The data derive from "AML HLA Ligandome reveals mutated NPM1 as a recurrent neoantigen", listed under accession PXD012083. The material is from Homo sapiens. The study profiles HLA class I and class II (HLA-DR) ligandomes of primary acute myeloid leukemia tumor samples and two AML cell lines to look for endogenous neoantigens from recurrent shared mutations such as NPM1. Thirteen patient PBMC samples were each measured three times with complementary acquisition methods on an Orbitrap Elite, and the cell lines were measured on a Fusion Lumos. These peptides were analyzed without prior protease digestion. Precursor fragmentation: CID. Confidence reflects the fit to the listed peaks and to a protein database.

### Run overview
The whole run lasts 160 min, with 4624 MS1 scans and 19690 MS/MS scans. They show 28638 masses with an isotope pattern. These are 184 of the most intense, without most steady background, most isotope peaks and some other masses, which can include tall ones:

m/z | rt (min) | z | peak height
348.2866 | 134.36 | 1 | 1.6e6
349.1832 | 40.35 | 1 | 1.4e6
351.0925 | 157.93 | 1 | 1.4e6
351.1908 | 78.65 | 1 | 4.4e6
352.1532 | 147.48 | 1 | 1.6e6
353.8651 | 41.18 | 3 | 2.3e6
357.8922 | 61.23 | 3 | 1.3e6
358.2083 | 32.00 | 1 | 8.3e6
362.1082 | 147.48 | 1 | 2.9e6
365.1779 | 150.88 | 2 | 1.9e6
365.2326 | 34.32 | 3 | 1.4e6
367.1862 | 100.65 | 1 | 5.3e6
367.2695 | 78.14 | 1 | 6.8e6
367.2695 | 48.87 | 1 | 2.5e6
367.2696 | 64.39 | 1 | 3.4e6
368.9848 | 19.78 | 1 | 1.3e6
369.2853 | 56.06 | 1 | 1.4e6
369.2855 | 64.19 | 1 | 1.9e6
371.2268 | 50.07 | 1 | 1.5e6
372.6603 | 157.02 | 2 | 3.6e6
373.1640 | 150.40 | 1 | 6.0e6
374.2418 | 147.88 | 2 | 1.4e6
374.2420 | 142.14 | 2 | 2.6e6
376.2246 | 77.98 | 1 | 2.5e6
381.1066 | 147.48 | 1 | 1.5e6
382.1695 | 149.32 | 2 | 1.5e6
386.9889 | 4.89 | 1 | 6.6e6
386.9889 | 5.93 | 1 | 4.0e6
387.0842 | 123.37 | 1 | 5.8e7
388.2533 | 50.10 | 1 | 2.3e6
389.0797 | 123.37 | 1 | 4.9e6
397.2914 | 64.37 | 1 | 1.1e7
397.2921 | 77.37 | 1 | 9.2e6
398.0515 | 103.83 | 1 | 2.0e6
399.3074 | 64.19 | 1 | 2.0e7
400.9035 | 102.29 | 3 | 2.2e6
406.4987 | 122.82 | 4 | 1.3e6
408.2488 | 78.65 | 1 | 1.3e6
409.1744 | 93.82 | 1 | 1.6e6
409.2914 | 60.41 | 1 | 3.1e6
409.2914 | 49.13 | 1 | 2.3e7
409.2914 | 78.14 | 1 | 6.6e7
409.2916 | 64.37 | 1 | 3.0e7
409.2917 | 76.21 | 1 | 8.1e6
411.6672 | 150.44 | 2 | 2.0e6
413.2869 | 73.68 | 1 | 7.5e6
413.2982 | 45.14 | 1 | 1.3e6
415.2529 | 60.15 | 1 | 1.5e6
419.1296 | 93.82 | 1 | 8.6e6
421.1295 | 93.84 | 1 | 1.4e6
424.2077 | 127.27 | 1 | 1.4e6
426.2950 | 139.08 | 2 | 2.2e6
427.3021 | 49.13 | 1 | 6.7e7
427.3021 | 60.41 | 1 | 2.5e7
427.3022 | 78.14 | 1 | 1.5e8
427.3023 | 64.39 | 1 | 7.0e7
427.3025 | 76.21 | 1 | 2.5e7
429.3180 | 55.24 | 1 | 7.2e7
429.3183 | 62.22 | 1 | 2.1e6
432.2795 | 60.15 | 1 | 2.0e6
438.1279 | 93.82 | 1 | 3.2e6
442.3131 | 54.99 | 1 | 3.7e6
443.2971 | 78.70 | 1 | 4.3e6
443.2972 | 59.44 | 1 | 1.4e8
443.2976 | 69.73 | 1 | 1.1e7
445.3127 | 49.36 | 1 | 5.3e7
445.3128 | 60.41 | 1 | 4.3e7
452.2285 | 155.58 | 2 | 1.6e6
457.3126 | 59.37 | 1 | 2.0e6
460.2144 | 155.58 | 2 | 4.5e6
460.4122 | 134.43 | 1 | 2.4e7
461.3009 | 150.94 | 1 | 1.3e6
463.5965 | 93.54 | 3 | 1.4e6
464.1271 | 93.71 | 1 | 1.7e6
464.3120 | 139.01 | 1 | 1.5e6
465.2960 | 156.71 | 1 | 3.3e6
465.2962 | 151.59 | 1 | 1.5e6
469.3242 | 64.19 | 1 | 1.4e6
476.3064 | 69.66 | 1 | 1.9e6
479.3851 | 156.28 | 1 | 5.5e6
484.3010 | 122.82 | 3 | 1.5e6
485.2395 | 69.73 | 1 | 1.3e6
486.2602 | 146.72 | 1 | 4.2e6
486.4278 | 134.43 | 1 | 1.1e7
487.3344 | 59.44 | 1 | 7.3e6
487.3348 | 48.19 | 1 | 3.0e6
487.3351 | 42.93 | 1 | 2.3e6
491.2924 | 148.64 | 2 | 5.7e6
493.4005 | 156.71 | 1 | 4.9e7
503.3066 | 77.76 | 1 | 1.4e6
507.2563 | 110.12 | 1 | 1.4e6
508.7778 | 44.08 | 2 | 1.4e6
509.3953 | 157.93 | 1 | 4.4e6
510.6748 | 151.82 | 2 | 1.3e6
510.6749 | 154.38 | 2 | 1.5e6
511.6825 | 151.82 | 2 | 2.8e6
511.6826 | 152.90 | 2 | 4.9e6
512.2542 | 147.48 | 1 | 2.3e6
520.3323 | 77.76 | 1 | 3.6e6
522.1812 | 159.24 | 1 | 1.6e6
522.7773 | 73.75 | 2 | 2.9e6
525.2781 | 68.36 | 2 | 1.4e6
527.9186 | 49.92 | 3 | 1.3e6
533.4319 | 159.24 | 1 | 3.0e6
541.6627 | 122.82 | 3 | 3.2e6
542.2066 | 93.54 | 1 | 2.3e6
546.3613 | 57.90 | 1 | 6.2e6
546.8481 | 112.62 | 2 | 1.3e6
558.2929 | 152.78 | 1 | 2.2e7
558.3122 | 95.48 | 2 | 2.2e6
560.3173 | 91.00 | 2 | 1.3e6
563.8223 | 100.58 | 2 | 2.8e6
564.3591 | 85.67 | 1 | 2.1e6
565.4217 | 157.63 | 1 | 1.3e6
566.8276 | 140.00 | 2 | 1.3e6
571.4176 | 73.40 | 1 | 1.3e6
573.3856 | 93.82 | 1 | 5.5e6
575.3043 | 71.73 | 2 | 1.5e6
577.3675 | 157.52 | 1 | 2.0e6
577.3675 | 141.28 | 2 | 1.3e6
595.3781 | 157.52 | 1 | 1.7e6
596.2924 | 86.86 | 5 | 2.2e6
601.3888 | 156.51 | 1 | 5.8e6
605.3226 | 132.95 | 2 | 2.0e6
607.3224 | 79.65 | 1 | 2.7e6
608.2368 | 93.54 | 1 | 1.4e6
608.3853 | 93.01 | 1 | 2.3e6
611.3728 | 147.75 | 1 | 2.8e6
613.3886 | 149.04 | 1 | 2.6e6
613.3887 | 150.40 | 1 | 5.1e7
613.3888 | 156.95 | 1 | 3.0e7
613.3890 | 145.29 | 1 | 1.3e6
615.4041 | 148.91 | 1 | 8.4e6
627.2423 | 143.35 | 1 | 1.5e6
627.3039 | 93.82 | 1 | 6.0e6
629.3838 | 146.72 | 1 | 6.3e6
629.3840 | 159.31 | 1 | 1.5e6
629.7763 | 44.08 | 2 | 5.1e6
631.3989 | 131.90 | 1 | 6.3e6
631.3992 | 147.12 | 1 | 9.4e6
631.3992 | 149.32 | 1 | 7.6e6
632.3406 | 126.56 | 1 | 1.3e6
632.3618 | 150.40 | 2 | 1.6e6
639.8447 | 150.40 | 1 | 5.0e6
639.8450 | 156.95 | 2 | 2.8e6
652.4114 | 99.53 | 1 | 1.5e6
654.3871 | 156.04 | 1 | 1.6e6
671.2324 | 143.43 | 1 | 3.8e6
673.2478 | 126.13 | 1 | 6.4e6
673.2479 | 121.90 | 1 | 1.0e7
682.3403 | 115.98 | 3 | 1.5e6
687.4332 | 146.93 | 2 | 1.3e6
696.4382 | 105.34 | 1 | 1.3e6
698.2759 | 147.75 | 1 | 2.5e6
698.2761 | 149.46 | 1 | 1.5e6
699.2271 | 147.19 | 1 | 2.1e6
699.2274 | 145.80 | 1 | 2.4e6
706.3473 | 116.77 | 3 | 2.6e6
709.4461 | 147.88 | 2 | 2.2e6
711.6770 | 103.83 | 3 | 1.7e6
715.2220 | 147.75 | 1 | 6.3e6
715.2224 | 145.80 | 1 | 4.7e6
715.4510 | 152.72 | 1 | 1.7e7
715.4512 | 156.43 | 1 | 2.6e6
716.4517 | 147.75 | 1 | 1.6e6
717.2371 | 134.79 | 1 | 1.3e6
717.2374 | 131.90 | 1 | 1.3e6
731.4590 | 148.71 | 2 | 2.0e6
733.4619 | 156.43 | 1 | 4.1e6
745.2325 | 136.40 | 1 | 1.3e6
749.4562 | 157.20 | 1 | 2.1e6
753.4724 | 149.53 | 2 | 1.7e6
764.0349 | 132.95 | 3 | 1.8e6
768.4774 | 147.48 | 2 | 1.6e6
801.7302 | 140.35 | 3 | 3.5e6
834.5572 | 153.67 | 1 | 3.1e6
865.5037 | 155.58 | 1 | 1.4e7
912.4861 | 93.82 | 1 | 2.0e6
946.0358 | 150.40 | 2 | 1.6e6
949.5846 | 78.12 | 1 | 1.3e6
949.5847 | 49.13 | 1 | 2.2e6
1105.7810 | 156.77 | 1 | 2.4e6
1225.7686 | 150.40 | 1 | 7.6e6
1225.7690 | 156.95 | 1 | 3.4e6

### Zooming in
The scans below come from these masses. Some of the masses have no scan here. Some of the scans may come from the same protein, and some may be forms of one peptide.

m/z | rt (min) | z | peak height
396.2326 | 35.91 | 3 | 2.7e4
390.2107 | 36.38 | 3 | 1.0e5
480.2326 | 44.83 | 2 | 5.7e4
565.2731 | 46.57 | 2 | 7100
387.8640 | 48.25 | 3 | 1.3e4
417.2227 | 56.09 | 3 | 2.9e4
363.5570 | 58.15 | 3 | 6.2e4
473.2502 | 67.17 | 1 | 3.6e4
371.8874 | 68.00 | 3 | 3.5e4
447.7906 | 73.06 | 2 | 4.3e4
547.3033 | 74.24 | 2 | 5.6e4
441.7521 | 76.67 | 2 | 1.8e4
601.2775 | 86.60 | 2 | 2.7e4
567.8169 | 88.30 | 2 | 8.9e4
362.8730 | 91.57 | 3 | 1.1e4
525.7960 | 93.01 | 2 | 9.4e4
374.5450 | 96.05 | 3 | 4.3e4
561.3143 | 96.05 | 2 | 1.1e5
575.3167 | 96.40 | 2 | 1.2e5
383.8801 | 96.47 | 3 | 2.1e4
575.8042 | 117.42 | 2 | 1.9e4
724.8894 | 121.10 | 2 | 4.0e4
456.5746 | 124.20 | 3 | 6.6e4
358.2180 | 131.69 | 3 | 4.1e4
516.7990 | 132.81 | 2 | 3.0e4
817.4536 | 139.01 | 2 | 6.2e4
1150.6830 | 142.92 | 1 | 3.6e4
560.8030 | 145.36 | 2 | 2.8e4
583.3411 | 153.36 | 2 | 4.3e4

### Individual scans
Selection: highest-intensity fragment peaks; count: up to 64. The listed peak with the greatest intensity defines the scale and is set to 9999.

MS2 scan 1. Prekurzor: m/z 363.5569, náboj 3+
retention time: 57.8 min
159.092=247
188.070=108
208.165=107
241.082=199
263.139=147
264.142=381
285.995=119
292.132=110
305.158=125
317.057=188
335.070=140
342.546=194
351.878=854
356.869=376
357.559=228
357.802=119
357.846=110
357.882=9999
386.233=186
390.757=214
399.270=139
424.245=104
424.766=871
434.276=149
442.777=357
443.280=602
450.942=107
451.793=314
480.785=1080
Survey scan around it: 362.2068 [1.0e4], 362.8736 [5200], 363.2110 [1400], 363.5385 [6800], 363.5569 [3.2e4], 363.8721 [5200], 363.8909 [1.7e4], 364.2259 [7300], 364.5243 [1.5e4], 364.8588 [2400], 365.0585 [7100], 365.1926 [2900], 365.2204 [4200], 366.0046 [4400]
Best hit: KIRGTLKSW (85%) or another sequence or form (15%)
Source protein: Oxysterol-binding protein-related protein 5 (OSBPL5, Q9H0X9) (or a close relative)
Peak annotations:
| m/z | ion |
|---|---|
| 292.132 | y2 |
| 424.245 | y7 2+ |
| 480.785 | y8 2+ |
| 399.270 | b7 2+ |
| 390.757 | b7-NH3 2+ |
| 434.276 | b8-NH3 2+ |
| 357.559 | prec-H2O 3+ |
| 357.882 | prec-NH3 3+ |
| 159.092 | immonium W |

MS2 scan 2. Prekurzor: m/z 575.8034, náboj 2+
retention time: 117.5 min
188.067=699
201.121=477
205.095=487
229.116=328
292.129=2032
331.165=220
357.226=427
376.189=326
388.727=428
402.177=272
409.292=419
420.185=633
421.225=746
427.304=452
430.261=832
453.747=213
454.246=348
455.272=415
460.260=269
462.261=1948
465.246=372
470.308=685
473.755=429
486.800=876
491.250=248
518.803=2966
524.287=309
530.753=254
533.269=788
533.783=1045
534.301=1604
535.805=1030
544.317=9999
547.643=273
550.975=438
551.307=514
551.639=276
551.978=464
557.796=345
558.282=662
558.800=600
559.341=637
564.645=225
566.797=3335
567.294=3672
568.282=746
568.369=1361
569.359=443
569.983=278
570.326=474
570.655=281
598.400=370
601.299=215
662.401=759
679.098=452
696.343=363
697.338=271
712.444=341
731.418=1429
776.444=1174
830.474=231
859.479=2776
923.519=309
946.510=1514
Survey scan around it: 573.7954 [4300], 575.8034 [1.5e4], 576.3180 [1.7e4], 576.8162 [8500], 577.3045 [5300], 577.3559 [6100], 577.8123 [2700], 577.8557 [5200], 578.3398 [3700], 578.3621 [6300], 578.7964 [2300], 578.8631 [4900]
Best hit: RLGQIYQSW (99%)
Source protein: Protein RER1 (RER1, O15258)
Peak annotations:
| m/z | ion |
|---|---|
| 205.095 | y1 |
| 292.129 | y2 |
| 420.185 | y3 |
| 696.343 | y5 |
| 455.272 | b4 |
| 731.418 | b6 |
| 859.479 | b7 |
| 946.510 | b8 |
| 473.755 | b8 2+ |
| 402.177 | y3-H2O |
| 465.246 | b8-NH3 2+ |
| 566.797 | prec-H2O 2+ |
| 567.294 | prec-NH3 2+ |
| 533.269 | int(QIYQ) |
Looks chimeric with: DLFNKLVM[+15.9949]R (2+, m/z 576.32): b2 229.116, b3 376.189, y3 421.225, y5 662.401, y6 776.444, b7 830.474, y7 923.519

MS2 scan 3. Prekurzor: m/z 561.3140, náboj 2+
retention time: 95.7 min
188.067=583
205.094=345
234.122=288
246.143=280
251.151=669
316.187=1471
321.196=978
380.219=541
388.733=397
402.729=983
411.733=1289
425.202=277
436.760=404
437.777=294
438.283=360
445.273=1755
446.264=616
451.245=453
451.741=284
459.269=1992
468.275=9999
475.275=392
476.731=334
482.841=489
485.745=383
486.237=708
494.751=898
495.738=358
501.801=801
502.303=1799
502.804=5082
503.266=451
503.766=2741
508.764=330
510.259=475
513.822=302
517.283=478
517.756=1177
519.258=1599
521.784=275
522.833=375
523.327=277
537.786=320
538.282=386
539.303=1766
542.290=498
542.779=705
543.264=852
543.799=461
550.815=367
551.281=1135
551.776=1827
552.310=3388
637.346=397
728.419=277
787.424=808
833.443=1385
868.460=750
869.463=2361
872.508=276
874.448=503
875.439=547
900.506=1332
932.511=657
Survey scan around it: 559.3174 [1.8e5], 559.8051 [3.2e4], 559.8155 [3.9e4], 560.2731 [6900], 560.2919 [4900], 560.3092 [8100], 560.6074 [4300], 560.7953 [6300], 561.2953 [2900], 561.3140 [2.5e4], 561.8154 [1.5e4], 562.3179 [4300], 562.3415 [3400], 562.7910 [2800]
Best hit: ATVGRRYLW (99%)
Source protein: Lamina-associated polypeptide 2, isoform alpha (TMPO, P42166)
Peak annotations:
| m/z | ion |
|---|---|
| 205.094 | y1 |
| 637.346 | y4 |
| 475.275 | y7 2+ |
| 321.196 | b6 2+ |
| 402.729 | b7 2+ |
| 459.269 | b8 2+ |
| 833.443 | y6-NH3 |
| 932.511 | y7-NH3 |
| 517.283 | y8-NH3 2+ |
| 787.424 | b7-NH3 |
| 900.506 | b8-NH3 |
| 552.310 | prec-H2O 2+ |

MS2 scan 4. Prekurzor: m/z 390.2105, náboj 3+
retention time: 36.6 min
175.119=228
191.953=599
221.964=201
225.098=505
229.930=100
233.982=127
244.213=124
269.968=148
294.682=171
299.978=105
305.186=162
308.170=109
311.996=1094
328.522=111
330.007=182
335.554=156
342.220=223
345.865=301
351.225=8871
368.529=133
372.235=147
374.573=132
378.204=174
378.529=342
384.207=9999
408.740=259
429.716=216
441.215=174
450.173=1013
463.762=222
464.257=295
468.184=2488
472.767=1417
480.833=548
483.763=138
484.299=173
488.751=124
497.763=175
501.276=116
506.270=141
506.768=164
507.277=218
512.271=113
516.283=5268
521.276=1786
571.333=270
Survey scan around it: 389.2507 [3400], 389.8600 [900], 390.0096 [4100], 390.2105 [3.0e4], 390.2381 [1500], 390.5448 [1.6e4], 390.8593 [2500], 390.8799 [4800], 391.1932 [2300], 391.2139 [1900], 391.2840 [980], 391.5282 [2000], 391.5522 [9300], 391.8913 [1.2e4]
Best hit: HSQDLSGRLR (99%)
Source protein: DNA dC->dU-editing enzyme APOBEC-3G (APOBEC3G, Q9HC16)
Peak annotations:
| m/z | ion |
|---|---|
| 175.119 | y1 |
| 294.682 | y5 2+ |
| 351.225 | y6 2+ |
| 408.740 | y7 2+ |
| 472.767 | y8 2+ |
| 516.283 | y9 2+ |
| 225.098 | b2 |
| 468.184 | b4 |
| 441.215 | b8 2+ |
| 484.299 | y4-NH3 |
| 571.333 | y5-NH3 |
| 342.220 | y6-H2O 2+ |
| 463.762 | y8-H2O 2+ |
| 464.257 | y8-NH3 2+ |
| 507.277 | y9-H2O 2+ |
| 450.173 | b4-H2O |
| 488.751 | b9-H2O 2+ |
| 384.207 | prec-H2O 3+ |

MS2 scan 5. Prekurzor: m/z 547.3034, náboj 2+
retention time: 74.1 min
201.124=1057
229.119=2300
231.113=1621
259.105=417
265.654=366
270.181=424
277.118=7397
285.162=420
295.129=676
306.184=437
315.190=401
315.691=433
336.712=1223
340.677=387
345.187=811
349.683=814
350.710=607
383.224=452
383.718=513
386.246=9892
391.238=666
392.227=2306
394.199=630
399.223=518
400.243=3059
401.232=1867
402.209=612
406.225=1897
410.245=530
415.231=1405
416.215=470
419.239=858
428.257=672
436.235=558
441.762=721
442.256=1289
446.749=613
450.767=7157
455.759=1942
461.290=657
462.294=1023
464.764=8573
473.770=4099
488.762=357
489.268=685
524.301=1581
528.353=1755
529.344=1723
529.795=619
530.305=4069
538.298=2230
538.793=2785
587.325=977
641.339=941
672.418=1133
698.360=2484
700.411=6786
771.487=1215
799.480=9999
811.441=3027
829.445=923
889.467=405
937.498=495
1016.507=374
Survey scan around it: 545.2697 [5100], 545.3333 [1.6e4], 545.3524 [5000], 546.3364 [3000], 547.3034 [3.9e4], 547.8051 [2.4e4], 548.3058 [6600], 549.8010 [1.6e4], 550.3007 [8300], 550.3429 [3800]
Best hit: RSTGKGIVEF (99%)
Source protein: Splicing factor, proline- and glutamine-rich (SFPQ, P23246)
Peak annotations:
| m/z | ion |
|---|---|
| 295.129 | y2 |
| 394.199 | y3 |
| 937.498 | y9 |
| 345.187 | b3 |
| 402.209 | b4 |
| 530.305 | b5 |
| 265.654 | b5 2+ |
| 587.325 | b6 |
| 700.411 | b7 |
| 350.710 | b7 2+ |
| 799.480 | b8 |
| 400.243 | b8 2+ |
| 464.764 | b9 2+ |
| 277.118 | y2-H2O |
| 489.268 | y4-H2O |
| 285.162 | b6-H2O 2+ |
| 391.238 | b8-H2O 2+ |
| 455.759 | b9-H2O 2+ |
| 672.418 | a7 |
| 771.487 | a8 |
| 538.298 | prec-H2O 2+ |
| 538.793 | prec-NH3 2+ |
| 201.124 | int(VE-CO) |
| 229.119 | int(VE) |
| 270.181 | int(GIV) |
| 399.223 | int(GIVE) |

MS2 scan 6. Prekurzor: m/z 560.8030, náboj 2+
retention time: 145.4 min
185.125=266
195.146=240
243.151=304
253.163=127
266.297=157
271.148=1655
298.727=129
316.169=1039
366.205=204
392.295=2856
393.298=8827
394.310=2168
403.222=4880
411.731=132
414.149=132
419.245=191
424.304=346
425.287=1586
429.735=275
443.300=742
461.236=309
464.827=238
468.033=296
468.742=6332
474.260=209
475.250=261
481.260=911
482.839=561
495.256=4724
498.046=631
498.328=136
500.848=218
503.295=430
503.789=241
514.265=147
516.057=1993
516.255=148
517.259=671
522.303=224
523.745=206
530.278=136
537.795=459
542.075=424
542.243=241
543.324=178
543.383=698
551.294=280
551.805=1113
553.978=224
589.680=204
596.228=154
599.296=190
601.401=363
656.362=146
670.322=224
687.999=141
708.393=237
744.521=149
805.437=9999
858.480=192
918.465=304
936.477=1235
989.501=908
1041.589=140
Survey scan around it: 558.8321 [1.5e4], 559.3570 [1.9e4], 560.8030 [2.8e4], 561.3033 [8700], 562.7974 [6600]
Best hit: ALMPWRYAL (99%)
Source protein: Transmembrane channel-like protein 6 (TMC6, Q7Z403)
Peak annotations:
| m/z | ion |
|---|---|
| 366.205 | y3 |
| 522.303 | y4 |
| 805.437 | y6 |
| 403.222 | y6 2+ |
| 936.477 | y7 |
| 468.742 | y7 2+ |
| 316.169 | b3 |
| 599.296 | b5 |
| 918.465 | b7 |
| 989.501 | b8 |
| 495.256 | b8 2+ |
| 551.805 | prec-H2O 2+ |

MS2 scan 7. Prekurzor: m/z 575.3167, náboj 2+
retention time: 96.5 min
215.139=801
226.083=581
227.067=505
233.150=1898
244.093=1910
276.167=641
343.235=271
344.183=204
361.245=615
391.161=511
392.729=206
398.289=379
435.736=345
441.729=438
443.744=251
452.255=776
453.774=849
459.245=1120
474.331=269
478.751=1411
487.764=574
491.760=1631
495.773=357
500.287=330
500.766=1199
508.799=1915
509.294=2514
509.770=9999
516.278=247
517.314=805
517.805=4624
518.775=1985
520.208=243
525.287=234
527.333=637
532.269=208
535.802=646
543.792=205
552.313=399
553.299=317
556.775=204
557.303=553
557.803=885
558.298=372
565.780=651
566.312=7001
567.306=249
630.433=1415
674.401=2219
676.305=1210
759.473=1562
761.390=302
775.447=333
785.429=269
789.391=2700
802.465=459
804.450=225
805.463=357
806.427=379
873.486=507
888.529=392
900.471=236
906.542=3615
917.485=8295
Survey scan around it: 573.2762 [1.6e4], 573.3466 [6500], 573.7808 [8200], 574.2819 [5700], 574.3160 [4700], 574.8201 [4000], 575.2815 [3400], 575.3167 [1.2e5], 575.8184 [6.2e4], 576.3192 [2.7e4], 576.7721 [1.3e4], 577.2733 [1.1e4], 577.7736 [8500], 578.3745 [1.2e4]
Best hit: DQFERIKTL (99%)
Source protein: cAMP-dependent protein kinase catalytic subunit alpha (PRKACA, P17612)
Peak annotations:
| m/z | ion |
|---|---|
| 233.150 | y2 |
| 361.245 | y3 |
| 474.331 | y4 |
| 630.433 | y5 |
| 759.473 | y6 |
| 906.542 | y7 |
| 453.774 | y7 2+ |
| 517.805 | y8 2+ |
| 244.093 | b2 |
| 391.161 | b3 |
| 520.208 | b4 |
| 676.305 | b5 |
| 789.391 | b6 |
| 917.485 | b7 |
| 459.245 | b7 2+ |
| 509.770 | b8 2+ |
| 215.139 | y2-H2O |
| 343.235 | y3-H2O |
| 888.529 | y7-H2O |
| 508.799 | y8-H2O 2+ |
| 509.294 | y8-NH3 2+ |
| 226.083 | b2-H2O |
| 227.067 | b2-NH3 |
| 500.766 | b8-H2O 2+ |
| 761.390 | a6 |
| 566.312 | prec-H2O 2+ |
| 398.289 | int(RIK) |
| 527.333 | int(ERIK) |

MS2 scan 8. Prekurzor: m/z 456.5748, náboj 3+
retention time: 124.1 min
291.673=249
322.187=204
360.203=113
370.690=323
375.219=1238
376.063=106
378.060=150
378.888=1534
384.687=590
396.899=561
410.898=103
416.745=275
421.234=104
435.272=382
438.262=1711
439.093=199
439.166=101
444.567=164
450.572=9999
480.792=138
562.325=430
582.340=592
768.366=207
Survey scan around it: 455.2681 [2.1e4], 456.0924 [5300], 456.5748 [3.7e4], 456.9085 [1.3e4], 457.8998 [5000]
Best hit: EDYKLHFIFR (99%)
Source protein: Calnexin (CANX, P27824) (or a close relative)
Peak annotations:
| m/z | ion |
|---|---|
| 322.187 | y2 |
| 435.272 | y3 |
| 582.340 | y4 |
| 291.673 | y4 2+ |
| 360.203 | y5 2+ |
| 416.745 | y6 2+ |
| 480.792 | y7 2+ |
| 562.325 | y8 2+ |
| 375.219 | y8 3+ |
| 768.366 | b6-H2O |
| 384.687 | b6-H2O 2+ |
| 450.572 | prec-H2O 3+ |

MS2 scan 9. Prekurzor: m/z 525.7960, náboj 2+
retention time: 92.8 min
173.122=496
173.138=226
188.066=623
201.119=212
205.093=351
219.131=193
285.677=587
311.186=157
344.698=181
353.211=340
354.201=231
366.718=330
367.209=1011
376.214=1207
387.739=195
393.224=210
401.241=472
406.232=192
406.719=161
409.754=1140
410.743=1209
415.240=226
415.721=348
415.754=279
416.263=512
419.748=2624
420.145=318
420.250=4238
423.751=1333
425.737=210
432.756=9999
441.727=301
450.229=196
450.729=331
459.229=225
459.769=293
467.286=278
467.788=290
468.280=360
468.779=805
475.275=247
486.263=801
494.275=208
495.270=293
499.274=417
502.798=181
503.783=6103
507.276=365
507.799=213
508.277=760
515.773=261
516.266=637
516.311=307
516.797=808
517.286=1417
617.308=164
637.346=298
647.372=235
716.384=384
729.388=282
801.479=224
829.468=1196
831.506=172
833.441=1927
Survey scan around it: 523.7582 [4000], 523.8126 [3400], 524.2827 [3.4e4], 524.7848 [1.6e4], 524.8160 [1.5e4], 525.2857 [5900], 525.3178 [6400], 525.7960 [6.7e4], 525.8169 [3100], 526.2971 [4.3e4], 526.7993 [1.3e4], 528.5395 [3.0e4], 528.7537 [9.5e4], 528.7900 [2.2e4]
Against scan 3, this peptide measures about 71.04 Da lighter. The peaks in common include scan 3's y4 and y7 2+. Shifted by that mass, divided by the ion's charge: that scan's b6 2+ to 285.677 (b5 2+ here), b7 2+ to 367.209 (b6 2+ here), b8 2+ to 423.751 (b7 2+ here).
Best hit: TVGRRYLW (99%)
Source protein: Lamina-associated polypeptide 2, isoform alpha (TMPO, P42166)
Peak annotations:
| m/z | ion |
|---|---|
| 637.346 | y4 |
| 425.737 | y6 2+ |
| 475.275 | y7 2+ |
| 285.677 | b5 2+ |
| 367.209 | b6 2+ |
| 423.751 | b7 2+ |
| 833.441 | y6-NH3 |
| 716.384 | b6-NH3 |
| 829.468 | b7-NH3 |
| 415.240 | b7-NH3 2+ |
| 516.797 | prec-H2O 2+ |
| 517.286 | prec-NH3 2+ |

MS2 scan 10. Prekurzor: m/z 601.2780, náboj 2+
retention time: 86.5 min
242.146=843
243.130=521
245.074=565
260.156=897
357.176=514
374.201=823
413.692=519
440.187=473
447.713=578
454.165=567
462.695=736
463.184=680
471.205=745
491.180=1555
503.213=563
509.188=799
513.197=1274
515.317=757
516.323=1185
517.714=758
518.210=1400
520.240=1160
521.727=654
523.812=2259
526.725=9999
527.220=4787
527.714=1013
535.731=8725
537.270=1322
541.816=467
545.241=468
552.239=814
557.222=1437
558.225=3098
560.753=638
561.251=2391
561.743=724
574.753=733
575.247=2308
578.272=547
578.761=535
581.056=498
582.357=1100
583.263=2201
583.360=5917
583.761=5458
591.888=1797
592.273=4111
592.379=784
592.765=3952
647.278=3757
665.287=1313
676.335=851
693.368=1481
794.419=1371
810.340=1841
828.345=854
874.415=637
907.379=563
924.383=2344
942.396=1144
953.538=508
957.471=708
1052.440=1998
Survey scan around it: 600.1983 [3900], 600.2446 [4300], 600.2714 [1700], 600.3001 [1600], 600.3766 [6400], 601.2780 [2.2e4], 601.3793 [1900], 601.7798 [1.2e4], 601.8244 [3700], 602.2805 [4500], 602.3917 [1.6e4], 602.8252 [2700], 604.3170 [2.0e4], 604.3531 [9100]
Best hit: EDYTRYNQL (99%)
Source protein: U3 small nucleolar ribonucleoprotein protein IMP3 (IMP3, Q9NV31)
Peak annotations:
| m/z | ion |
|---|---|
| 260.156 | y2 |
| 374.201 | y3 |
| 537.270 | y4 |
| 693.368 | y5 |
| 794.419 | y6 |
| 957.471 | y7 |
| 245.074 | b2 |
| 509.188 | b4 |
| 665.287 | b5 |
| 828.345 | b6 |
| 942.396 | b7 |
| 535.731 | b8 2+ |
| 243.130 | y2-NH3 |
| 357.176 | y3-NH3 |
| 520.240 | y4-NH3 |
| 676.335 | y5-NH3 |
| 491.180 | b4-H2O |
| 647.278 | b5-H2O |
| 810.340 | b6-H2O |
| 924.383 | b7-H2O |
| 462.695 | b7-H2O 2+ |
| 463.184 | b7-NH3 2+ |
| 1052.440 | b8-H2O |
| 526.725 | b8-H2O 2+ |
| 527.220 | b8-NH3 2+ |
| 592.273 | prec-H2O 2+ |
| 592.765 | prec-NH3 2+ |

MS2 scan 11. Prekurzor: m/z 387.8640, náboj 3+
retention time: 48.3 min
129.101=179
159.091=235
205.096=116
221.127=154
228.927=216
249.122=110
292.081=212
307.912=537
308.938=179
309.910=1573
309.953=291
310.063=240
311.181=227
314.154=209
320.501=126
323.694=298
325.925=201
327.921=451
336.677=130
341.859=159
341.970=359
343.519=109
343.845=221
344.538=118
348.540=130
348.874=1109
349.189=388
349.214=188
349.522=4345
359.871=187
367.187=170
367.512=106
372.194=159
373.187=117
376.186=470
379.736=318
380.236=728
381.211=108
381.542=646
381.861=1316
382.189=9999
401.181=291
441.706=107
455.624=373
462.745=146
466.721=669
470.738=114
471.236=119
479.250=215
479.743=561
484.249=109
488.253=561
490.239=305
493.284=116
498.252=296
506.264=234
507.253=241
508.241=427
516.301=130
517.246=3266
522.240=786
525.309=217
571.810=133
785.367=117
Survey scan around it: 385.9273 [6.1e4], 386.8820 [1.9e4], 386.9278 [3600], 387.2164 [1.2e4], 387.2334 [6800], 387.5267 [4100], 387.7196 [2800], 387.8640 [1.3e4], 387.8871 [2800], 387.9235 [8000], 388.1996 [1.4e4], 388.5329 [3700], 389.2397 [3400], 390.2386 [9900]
Best hit: KTFTGHREW (99%)
Source protein: Platelet-activating factor acetylhydrolase IB subunit beta (PAFAH1B1, P43034)
Peak annotations:
| m/z | ion |
|---|---|
| 205.096 | y1 |
| 490.239 | y3 |
| 314.154 | y4 2+ |
| 785.367 | y6 |
| 466.721 | y7 2+ |
| 517.246 | y8 2+ |
| 336.677 | b6 2+ |
| 479.250 | b8 2+ |
| 508.241 | y8-H2O 2+ |
| 470.738 | b8-NH3 2+ |
| 381.861 | prec-H2O 3+ |
| 382.189 | prec-NH3 3+ |
| 221.127 | int(TF-CO) |
| 249.122 | int(TF) |
| 159.091 | immonium W |
| 471.236 | b8-NH3 2+ iso1 |

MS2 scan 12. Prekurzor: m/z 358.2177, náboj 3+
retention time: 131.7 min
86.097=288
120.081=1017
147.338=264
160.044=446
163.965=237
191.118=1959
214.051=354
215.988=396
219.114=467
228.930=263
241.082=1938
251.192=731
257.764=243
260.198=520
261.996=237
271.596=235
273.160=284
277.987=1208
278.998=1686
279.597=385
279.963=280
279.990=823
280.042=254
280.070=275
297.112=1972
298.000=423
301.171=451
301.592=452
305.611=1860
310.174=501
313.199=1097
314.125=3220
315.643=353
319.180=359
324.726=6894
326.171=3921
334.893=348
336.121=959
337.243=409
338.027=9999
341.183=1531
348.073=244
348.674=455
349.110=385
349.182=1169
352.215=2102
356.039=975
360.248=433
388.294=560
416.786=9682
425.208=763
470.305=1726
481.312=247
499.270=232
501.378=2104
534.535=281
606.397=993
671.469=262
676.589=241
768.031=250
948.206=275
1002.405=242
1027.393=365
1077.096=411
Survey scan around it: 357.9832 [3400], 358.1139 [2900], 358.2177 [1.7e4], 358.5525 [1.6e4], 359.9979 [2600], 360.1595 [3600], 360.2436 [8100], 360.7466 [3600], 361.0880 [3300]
Best hit: [-17.0265]-QLEAFLKKL (98%)
Source protein: Thioredoxin, mitochondrial (TXN2, Q99757)
Peak annotations:
| m/z | ion |
|---|---|
| 260.198 | y2 |
| 388.294 | y3 |
| 501.378 | y4 |
| 251.192 | y4 2+ |
| 324.726 | y5 2+ |
| 360.248 | y6 2+ |
| 481.312 | y8 2+ |
| 425.208 | b4 |
| 326.171 | a3 |
| 352.215 | prec-H2O 3+ |
| 86.097 | immonium L/I |
| 120.081 | immonium F |

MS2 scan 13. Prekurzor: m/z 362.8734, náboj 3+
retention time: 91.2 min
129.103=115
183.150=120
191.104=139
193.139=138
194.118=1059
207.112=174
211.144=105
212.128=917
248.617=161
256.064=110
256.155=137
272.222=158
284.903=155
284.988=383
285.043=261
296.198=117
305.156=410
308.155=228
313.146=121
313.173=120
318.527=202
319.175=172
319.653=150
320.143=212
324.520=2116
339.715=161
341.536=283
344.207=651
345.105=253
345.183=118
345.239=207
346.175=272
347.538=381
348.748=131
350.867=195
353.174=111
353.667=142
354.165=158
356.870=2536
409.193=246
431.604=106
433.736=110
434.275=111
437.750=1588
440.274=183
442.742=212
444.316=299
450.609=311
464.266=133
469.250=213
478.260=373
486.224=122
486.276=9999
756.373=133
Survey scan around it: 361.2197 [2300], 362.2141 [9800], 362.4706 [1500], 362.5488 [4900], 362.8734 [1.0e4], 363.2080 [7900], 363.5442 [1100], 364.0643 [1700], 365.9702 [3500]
Best hit: DRHSFLKAL (99%)
Source protein: RNA-binding protein 41 (RBM41, Q96IZ5)
Peak annotations:
| m/z | ion |
|---|---|
| 444.316 | y4 |
| 296.198 | y5 2+ |
| 339.715 | y6 2+ |
| 409.193 | b3 |
| 248.617 | b4 2+ |
| 756.373 | b6 |
| 442.742 | b7 2+ |
| 478.260 | b8 2+ |
| 313.146 | b5-H2O 2+ |
| 433.736 | b7-H2O 2+ |
| 469.250 | b8-H2O 2+ |
| 356.870 | prec-H2O 3+ |

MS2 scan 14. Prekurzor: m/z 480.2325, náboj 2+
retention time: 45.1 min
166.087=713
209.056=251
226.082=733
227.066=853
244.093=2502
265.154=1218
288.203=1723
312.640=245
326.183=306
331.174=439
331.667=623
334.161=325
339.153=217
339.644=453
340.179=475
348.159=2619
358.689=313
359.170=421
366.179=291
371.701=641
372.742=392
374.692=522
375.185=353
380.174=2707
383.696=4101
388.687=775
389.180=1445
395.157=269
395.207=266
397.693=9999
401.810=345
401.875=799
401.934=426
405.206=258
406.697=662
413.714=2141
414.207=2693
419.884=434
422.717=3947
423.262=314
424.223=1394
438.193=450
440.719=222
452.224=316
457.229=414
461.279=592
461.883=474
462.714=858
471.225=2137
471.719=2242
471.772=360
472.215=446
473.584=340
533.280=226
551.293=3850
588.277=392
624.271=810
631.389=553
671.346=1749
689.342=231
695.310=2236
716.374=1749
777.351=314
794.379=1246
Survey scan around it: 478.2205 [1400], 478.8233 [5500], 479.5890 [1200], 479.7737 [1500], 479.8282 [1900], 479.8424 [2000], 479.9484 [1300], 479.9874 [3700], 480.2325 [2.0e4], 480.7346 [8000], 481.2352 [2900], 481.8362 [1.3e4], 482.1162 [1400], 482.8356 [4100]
Best hit: DQKDHAVF (99%)
Source protein: DnaJ homolog subfamily A member 1 (DNAJA1, P31689)
Peak annotations:
| m/z | ion |
|---|---|
| 166.087 | y1 |
| 265.154 | y2 |
| 588.277 | y5 |
| 716.374 | y6 |
| 358.689 | y6 2+ |
| 422.717 | y7 2+ |
| 244.093 | b2 |
| 624.271 | b5 |
| 312.640 | b5 2+ |
| 695.310 | b6 |
| 348.159 | b6 2+ |
| 794.379 | b7 |
| 397.693 | b7 2+ |
| 413.714 | y7-H2O 2+ |
| 414.207 | y7-NH3 2+ |
| 226.082 | b2-H2O |
| 227.066 | b2-NH3 |
| 339.153 | b6-H2O 2+ |
| 339.644 | b6-NH3 2+ |
| 777.351 | b7-NH3 |
| 388.687 | b7-H2O 2+ |
| 389.180 | b7-NH3 2+ |
| 471.225 | prec-H2O 2+ |
| 471.719 | prec-NH3 2+ |
| 452.224 | int(KDHA) |

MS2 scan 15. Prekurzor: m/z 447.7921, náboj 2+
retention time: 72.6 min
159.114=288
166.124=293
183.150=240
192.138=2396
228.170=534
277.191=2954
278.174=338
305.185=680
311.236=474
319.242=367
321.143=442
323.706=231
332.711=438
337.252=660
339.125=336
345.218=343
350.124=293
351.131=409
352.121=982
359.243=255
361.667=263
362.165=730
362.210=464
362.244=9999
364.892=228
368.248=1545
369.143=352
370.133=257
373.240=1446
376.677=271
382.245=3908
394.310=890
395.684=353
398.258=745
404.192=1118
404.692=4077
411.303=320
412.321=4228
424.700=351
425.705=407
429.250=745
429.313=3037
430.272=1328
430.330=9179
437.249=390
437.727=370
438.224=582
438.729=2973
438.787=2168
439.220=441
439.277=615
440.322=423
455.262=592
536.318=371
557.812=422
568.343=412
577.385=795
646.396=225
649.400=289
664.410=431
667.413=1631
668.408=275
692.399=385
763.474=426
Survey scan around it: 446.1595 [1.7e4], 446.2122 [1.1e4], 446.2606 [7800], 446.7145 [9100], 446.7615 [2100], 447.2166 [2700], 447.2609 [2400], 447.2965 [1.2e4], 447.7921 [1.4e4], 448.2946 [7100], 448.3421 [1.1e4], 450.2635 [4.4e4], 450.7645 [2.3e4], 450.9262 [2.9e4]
Best hit: VKVLHSVL (99%)
Source protein: WD repeat- and FYVE domain-containing protein 4 (WDFY4, Q6ZS81)
Peak annotations:
| m/z | ion |
|---|---|
| 455.262 | y4 |
| 568.343 | y5 |
| 667.413 | y6 |
| 398.258 | y7 2+ |
| 228.170 | b2 |
| 440.322 | b4 |
| 577.385 | b5 |
| 664.410 | b6 |
| 332.711 | b6 2+ |
| 763.474 | b7 |
| 382.245 | b7 2+ |
| 437.249 | y4-H2O |
| 649.400 | y6-H2O |
| 646.396 | b6-H2O |
| 323.706 | b6-H2O 2+ |
| 373.240 | b7-H2O 2+ |
| 438.787 | prec-H2O 2+ |
| 439.277 | prec-NH3 2+ |

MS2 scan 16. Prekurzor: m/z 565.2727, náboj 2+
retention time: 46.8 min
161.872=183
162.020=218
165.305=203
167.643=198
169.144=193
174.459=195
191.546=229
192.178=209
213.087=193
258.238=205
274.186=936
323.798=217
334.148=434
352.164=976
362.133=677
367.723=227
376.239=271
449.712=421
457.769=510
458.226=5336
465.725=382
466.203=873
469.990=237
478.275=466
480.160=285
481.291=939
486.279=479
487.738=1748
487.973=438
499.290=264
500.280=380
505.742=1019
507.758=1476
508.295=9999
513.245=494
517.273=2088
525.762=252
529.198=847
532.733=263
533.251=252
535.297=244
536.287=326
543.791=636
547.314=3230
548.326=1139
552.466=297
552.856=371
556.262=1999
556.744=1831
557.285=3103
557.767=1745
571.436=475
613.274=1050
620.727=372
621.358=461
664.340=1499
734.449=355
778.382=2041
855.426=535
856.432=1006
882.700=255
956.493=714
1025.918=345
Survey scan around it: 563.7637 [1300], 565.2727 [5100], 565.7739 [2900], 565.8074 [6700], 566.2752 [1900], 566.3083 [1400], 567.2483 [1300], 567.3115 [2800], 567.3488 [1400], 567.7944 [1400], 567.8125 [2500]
Best hit: DVHNFPGTSR (99%)
Source protein: KICSTOR complex protein kaptin (KPTN, Q9Y664)
Peak annotations:
| m/z | ion |
|---|---|
| 517.273 | y5 |
| 664.340 | y6 |
| 778.382 | y7 |
| 458.226 | y8 2+ |
| 507.758 | y9 2+ |
| 352.164 | b3 |
| 466.203 | b4 |
| 613.274 | b5 |
| 449.712 | y8-NH3 2+ |
| 334.148 | b3-H2O |
| 556.262 | prec-H2O 2+ |

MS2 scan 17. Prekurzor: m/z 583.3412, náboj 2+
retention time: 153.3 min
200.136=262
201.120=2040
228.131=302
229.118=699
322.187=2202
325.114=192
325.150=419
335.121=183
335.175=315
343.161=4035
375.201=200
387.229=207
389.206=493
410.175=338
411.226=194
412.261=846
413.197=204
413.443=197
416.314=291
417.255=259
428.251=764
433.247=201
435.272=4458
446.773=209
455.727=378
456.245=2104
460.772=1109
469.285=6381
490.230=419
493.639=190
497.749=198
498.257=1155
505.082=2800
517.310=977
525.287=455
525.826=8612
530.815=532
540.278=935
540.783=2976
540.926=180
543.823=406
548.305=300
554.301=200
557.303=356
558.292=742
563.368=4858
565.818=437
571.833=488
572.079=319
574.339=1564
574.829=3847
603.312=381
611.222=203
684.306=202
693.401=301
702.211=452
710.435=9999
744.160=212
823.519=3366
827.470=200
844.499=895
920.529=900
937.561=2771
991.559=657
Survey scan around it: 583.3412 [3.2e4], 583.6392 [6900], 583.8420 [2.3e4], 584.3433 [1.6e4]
Best hit: DLNLFKLFR (99%)
Source protein: AT-rich interactive domain-containing protein 4A (ARID4A, P29374)
Peak annotations:
| m/z | ion |
|---|---|
| 322.187 | y2 |
| 435.272 | y3 |
| 563.368 | y4 |
| 710.435 | y5 |
| 823.519 | y6 |
| 412.261 | y6 2+ |
| 937.561 | y7 |
| 469.285 | y7 2+ |
| 525.826 | y8 2+ |
| 229.118 | b2 |
| 343.161 | b3 |
| 456.245 | b4 |
| 603.312 | b5 |
| 844.499 | b7 |
| 991.559 | b8 |
| 693.401 | y5-NH3 |
| 920.529 | y7-NH3 |
| 460.772 | y7-NH3 2+ |
| 517.310 | y8-NH3 2+ |
| 325.150 | b3-H2O |
| 827.470 | b7-NH3 |
| 428.251 | a4 |
| 574.339 | prec-H2O 2+ |
| 574.829 | prec-NH3 2+ |
| 375.201 | int(NLF) |

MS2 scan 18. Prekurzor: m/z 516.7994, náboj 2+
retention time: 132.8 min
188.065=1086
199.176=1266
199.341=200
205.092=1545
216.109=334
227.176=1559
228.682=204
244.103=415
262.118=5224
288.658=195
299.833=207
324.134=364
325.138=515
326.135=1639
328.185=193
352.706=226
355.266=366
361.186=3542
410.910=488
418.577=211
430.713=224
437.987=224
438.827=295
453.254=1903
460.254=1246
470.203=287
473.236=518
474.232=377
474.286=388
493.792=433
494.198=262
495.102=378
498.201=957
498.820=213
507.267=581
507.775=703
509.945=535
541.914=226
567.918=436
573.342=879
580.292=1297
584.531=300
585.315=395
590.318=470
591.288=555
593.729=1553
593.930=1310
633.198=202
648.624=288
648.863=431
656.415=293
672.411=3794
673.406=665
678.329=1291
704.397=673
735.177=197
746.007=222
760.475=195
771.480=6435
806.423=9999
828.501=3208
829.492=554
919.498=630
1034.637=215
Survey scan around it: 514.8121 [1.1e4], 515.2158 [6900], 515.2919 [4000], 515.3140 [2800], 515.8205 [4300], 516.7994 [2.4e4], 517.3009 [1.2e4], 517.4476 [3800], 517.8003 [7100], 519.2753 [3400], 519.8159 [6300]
Best hit: ILKSMVVGW (99%)
Source protein: DNA polymerase epsilon catalytic subunit A (POLE, Q07864)
Peak annotations:
| m/z | ion |
|---|---|
| 262.118 | y2 |
| 361.186 | y3 |
| 460.254 | y4 |
| 678.329 | y6 |
| 806.423 | y7 |
| 919.498 | y8 |
| 227.176 | b2 |
| 573.342 | b5 |
| 672.411 | b6 |
| 771.480 | b7 |
| 828.501 | b8 |

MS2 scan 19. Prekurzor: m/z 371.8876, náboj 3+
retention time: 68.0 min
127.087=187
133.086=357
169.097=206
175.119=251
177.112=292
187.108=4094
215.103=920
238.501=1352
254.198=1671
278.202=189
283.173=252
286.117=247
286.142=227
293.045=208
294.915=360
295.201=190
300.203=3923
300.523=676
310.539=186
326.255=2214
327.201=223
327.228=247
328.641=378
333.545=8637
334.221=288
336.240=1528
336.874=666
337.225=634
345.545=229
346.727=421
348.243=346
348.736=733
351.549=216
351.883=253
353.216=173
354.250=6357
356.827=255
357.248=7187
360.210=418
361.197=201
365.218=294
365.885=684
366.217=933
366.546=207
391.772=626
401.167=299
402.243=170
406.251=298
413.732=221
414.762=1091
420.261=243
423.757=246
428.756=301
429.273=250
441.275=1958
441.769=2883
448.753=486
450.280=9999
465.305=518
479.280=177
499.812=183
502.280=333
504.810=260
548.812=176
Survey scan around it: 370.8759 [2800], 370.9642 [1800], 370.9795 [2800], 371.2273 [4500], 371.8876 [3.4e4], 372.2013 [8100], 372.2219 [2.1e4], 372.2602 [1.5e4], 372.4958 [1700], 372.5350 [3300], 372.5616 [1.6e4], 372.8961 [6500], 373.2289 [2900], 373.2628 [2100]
Best hit: DVADLRRLR (99%)
Source protein: Methionine synthase (MTR, Q99707)
Peak annotations:
| m/z | ion |
|---|---|
| 175.119 | y1 |
| 357.248 | y5 2+ |
| 414.762 | y6 2+ |
| 450.280 | y7 2+ |
| 300.523 | y7 3+ |
| 499.812 | y8 2+ |
| 333.545 | y8 3+ |
| 215.103 | b2 |
| 286.142 | b3 |
| 401.167 | b4 |
| 413.732 | b7 2+ |
| 348.736 | y5-NH3 2+ |
| 406.251 | y6-NH3 2+ |
| 441.275 | y7-H2O 2+ |
| 441.769 | y7-NH3 2+ |
| 187.108 | a2 |
| 365.885 | prec-H2O 3+ |
| 366.217 | prec-NH3 3+ |

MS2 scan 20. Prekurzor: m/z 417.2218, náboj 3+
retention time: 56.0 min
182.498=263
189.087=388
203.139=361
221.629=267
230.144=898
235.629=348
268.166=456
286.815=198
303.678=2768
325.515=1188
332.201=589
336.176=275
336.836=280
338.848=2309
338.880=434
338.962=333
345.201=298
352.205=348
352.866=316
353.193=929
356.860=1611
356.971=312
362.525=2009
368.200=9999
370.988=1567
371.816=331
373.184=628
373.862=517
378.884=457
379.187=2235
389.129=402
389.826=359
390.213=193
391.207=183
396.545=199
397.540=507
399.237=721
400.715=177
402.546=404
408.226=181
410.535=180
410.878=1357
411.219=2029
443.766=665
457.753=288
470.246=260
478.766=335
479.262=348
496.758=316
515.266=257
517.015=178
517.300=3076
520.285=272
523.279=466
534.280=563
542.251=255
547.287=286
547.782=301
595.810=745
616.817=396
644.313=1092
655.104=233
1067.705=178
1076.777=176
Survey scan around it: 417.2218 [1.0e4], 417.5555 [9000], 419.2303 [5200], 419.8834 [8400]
Best hit: RTWAERRQF (95%)
Source protein: Microprocessor complex subunit DGCR8 (DGCR8, Q8WYQ5)
Peak annotations:
| m/z | ion |
|---|---|
| 303.678 | y4 2+ |
| 368.200 | y5 2+ |
| 496.758 | y7 2+ |
| 547.287 | y8 2+ |
| 515.266 | b4 |
| 644.313 | b5 |
| 400.715 | b6 2+ |
| 478.766 | b7 2+ |
| 470.246 | b7-NH3 2+ |
| 534.280 | b8-NH3 2+ |
| 411.219 | prec-H2O 3+ |

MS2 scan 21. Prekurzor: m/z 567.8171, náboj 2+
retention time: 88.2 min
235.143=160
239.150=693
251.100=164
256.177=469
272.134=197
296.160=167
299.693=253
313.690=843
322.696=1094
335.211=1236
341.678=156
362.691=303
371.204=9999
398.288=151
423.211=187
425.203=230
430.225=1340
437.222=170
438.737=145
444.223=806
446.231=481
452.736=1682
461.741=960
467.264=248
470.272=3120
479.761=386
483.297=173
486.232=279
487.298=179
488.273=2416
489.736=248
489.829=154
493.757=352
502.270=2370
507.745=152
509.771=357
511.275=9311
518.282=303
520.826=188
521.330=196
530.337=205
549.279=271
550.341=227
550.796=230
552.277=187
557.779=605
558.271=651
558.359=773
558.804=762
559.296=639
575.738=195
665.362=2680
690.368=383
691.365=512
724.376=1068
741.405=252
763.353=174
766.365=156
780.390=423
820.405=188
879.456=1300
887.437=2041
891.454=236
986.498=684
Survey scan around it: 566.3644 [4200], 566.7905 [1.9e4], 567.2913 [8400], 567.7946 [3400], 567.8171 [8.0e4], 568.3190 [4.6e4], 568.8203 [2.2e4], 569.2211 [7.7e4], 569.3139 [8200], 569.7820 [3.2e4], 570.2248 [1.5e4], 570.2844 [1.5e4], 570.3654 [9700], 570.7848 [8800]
Best hit: VRVDRDYVL (99%)
Source protein: Protein HTATIP2 (HTATIP2, Q9BUP3)
Peak annotations:
| m/z | ion |
|---|---|
| 665.362 | y5 |
| 780.390 | y6 |
| 879.456 | y7 |
| 518.282 | y8 2+ |
| 256.177 | b2 |
| 470.272 | b4 |
| 313.690 | b5 2+ |
| 741.405 | b6 |
| 371.204 | b6 2+ |
| 452.736 | b7 2+ |
| 502.270 | b8 2+ |
| 509.771 | y8-NH3 2+ |
| 239.150 | b2-NH3 |
| 724.376 | b6-NH3 |
| 362.691 | b6-NH3 2+ |
| 887.437 | b7-NH3 |
| 444.223 | b7-NH3 2+ |
| 986.498 | b8-NH3 |
| 493.757 | b8-NH3 2+ |
| 272.134 | int(DR) |
| 486.232 | int(VDRD) |

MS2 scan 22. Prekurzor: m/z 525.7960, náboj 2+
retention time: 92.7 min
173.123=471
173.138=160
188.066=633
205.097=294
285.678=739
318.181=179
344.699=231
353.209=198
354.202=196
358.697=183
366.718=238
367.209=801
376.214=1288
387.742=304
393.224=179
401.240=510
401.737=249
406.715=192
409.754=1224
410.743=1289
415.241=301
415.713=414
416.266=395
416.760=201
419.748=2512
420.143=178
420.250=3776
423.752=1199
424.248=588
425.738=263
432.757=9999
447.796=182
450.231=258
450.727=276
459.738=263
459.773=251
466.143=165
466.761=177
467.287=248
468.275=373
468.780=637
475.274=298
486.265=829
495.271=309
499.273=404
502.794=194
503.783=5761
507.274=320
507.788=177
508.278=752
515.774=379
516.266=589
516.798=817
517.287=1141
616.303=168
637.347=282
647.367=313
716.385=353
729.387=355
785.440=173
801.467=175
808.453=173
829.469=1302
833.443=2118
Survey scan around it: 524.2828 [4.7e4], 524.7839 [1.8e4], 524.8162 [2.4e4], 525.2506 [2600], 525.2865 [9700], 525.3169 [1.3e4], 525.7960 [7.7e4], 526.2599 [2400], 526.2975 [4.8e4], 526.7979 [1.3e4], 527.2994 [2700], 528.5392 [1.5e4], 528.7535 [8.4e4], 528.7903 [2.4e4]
Same precursor as scan 9 and at about the same time. The peaks in common include scan 9's b5 2+, b6 2+, b7 2+, y4, y6 2+ and y7 2+.
Best hit: TVGRRYLW (99%)
Source protein: Lamina-associated polypeptide 2, isoform alpha (TMPO, P42166)
Peak annotations:
| m/z | ion |
|---|---|
| 205.097 | y1 |
| 318.181 | y2 |
| 637.347 | y4 |
| 425.738 | y6 2+ |
| 475.274 | y7 2+ |
| 285.678 | b5 2+ |
| 367.209 | b6 2+ |
| 423.752 | b7 2+ |
| 833.443 | y6-NH3 |
| 466.761 | y7-NH3 2+ |
| 716.385 | b6-NH3 |
| 358.697 | b6-NH3 2+ |
| 829.469 | b7-NH3 |
| 415.241 | b7-NH3 2+ |
| 517.287 | prec-NH3 2+ |

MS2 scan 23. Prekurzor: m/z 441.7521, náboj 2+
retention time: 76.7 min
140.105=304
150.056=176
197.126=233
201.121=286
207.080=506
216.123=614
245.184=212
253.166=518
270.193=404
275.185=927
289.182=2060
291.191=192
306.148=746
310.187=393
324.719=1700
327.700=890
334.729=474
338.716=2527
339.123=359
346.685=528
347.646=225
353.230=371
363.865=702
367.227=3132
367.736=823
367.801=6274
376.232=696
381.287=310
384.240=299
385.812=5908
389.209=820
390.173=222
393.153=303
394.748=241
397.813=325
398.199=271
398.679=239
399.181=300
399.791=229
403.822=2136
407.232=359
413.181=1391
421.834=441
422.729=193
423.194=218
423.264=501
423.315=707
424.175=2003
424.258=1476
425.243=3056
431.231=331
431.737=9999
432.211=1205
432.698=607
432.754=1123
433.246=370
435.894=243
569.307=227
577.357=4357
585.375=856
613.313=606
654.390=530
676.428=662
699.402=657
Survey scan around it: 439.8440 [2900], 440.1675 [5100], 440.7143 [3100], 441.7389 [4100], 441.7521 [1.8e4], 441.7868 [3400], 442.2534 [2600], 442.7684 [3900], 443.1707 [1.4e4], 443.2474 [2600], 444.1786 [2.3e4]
Best hit: IRIGHVGM (95%)
Source protein: Ribosomal L1 domain-containing protein 1 (RSL1D1, O76021)
Peak annotations:
| m/z | ion |
|---|---|
| 150.056 | y1 |
| 207.080 | y2 |
| 306.148 | y3 |
| 613.313 | y6 |
| 270.193 | b2 |
| 577.357 | b5 |
| 289.182 | b5 2+ |
| 676.428 | b6 |
| 338.716 | b6 2+ |
| 367.227 | b7 2+ |
| 253.166 | b2-NH3 |

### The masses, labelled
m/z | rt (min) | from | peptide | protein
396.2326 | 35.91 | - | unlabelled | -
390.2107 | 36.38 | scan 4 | HSQDLSGRLR | APOBEC3G
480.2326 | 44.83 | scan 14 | DQKDHAVF | DNAJA1
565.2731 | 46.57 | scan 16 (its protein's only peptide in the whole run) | DVHNFPGTSR | KPTN (rests on one peptide)
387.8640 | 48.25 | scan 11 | KTFTGHREW | PAFAH1B1
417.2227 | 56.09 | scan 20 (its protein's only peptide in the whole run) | RTWAERRQF | DGCR8 (rests on one peptide)
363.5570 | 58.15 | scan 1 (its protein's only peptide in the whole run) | KIRGTLKSW | OSBPL5 (or a close relative) (rests on one peptide)
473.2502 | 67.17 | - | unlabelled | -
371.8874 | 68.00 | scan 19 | DVADLRRLR | MTR
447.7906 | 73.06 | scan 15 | VKVLHSVL | WDFY4
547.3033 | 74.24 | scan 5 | RSTGKGIVEF | SFPQ
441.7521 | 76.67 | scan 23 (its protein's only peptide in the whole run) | IRIGHVGM | RSL1D1 (rests on one peptide)
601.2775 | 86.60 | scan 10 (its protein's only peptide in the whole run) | EDYTRYNQL | IMP3 (rests on one peptide)
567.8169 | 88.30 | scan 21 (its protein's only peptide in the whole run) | VRVDRDYVL | HTATIP2 (rests on one peptide)
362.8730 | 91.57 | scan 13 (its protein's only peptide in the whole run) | DRHSFLKAL | RBM41 (rests on one peptide)
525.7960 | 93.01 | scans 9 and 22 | TVGRRYLW | TMPO
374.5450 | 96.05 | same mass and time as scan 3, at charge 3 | ATVGRRYLW | TMPO
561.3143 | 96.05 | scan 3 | ATVGRRYLW | TMPO
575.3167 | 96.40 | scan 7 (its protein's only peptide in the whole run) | DQFERIKTL | PRKACA (rests on one peptide)
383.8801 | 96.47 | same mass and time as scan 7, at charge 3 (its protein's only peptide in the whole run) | DQFERIKTL | PRKACA (rests on one peptide)
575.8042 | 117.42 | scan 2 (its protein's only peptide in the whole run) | RLGQIYQSW | RER1 (rests on one peptide)
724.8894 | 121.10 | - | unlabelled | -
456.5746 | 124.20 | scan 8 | EDYKLHFIFR | CANX (or a close relative)
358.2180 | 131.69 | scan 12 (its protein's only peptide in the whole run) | [-17.0265]-QLEAFLKKL | TXN2 (rests on one peptide)
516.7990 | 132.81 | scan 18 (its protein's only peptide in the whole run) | ILKSMVVGW | POLE (rests on one peptide)
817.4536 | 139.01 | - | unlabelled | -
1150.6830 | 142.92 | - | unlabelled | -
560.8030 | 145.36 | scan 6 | ALMPWRYAL | TMC6
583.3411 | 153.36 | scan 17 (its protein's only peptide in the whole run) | DLNLFKLFR | ARID4A (rests on one peptide)

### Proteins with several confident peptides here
- Scans 3, 9 and 22: 2 peptides of Lamina-associated polypeptide 2, isoform alpha (TMPO, P42166). These scans cover residues 646-654 of its 694 residues.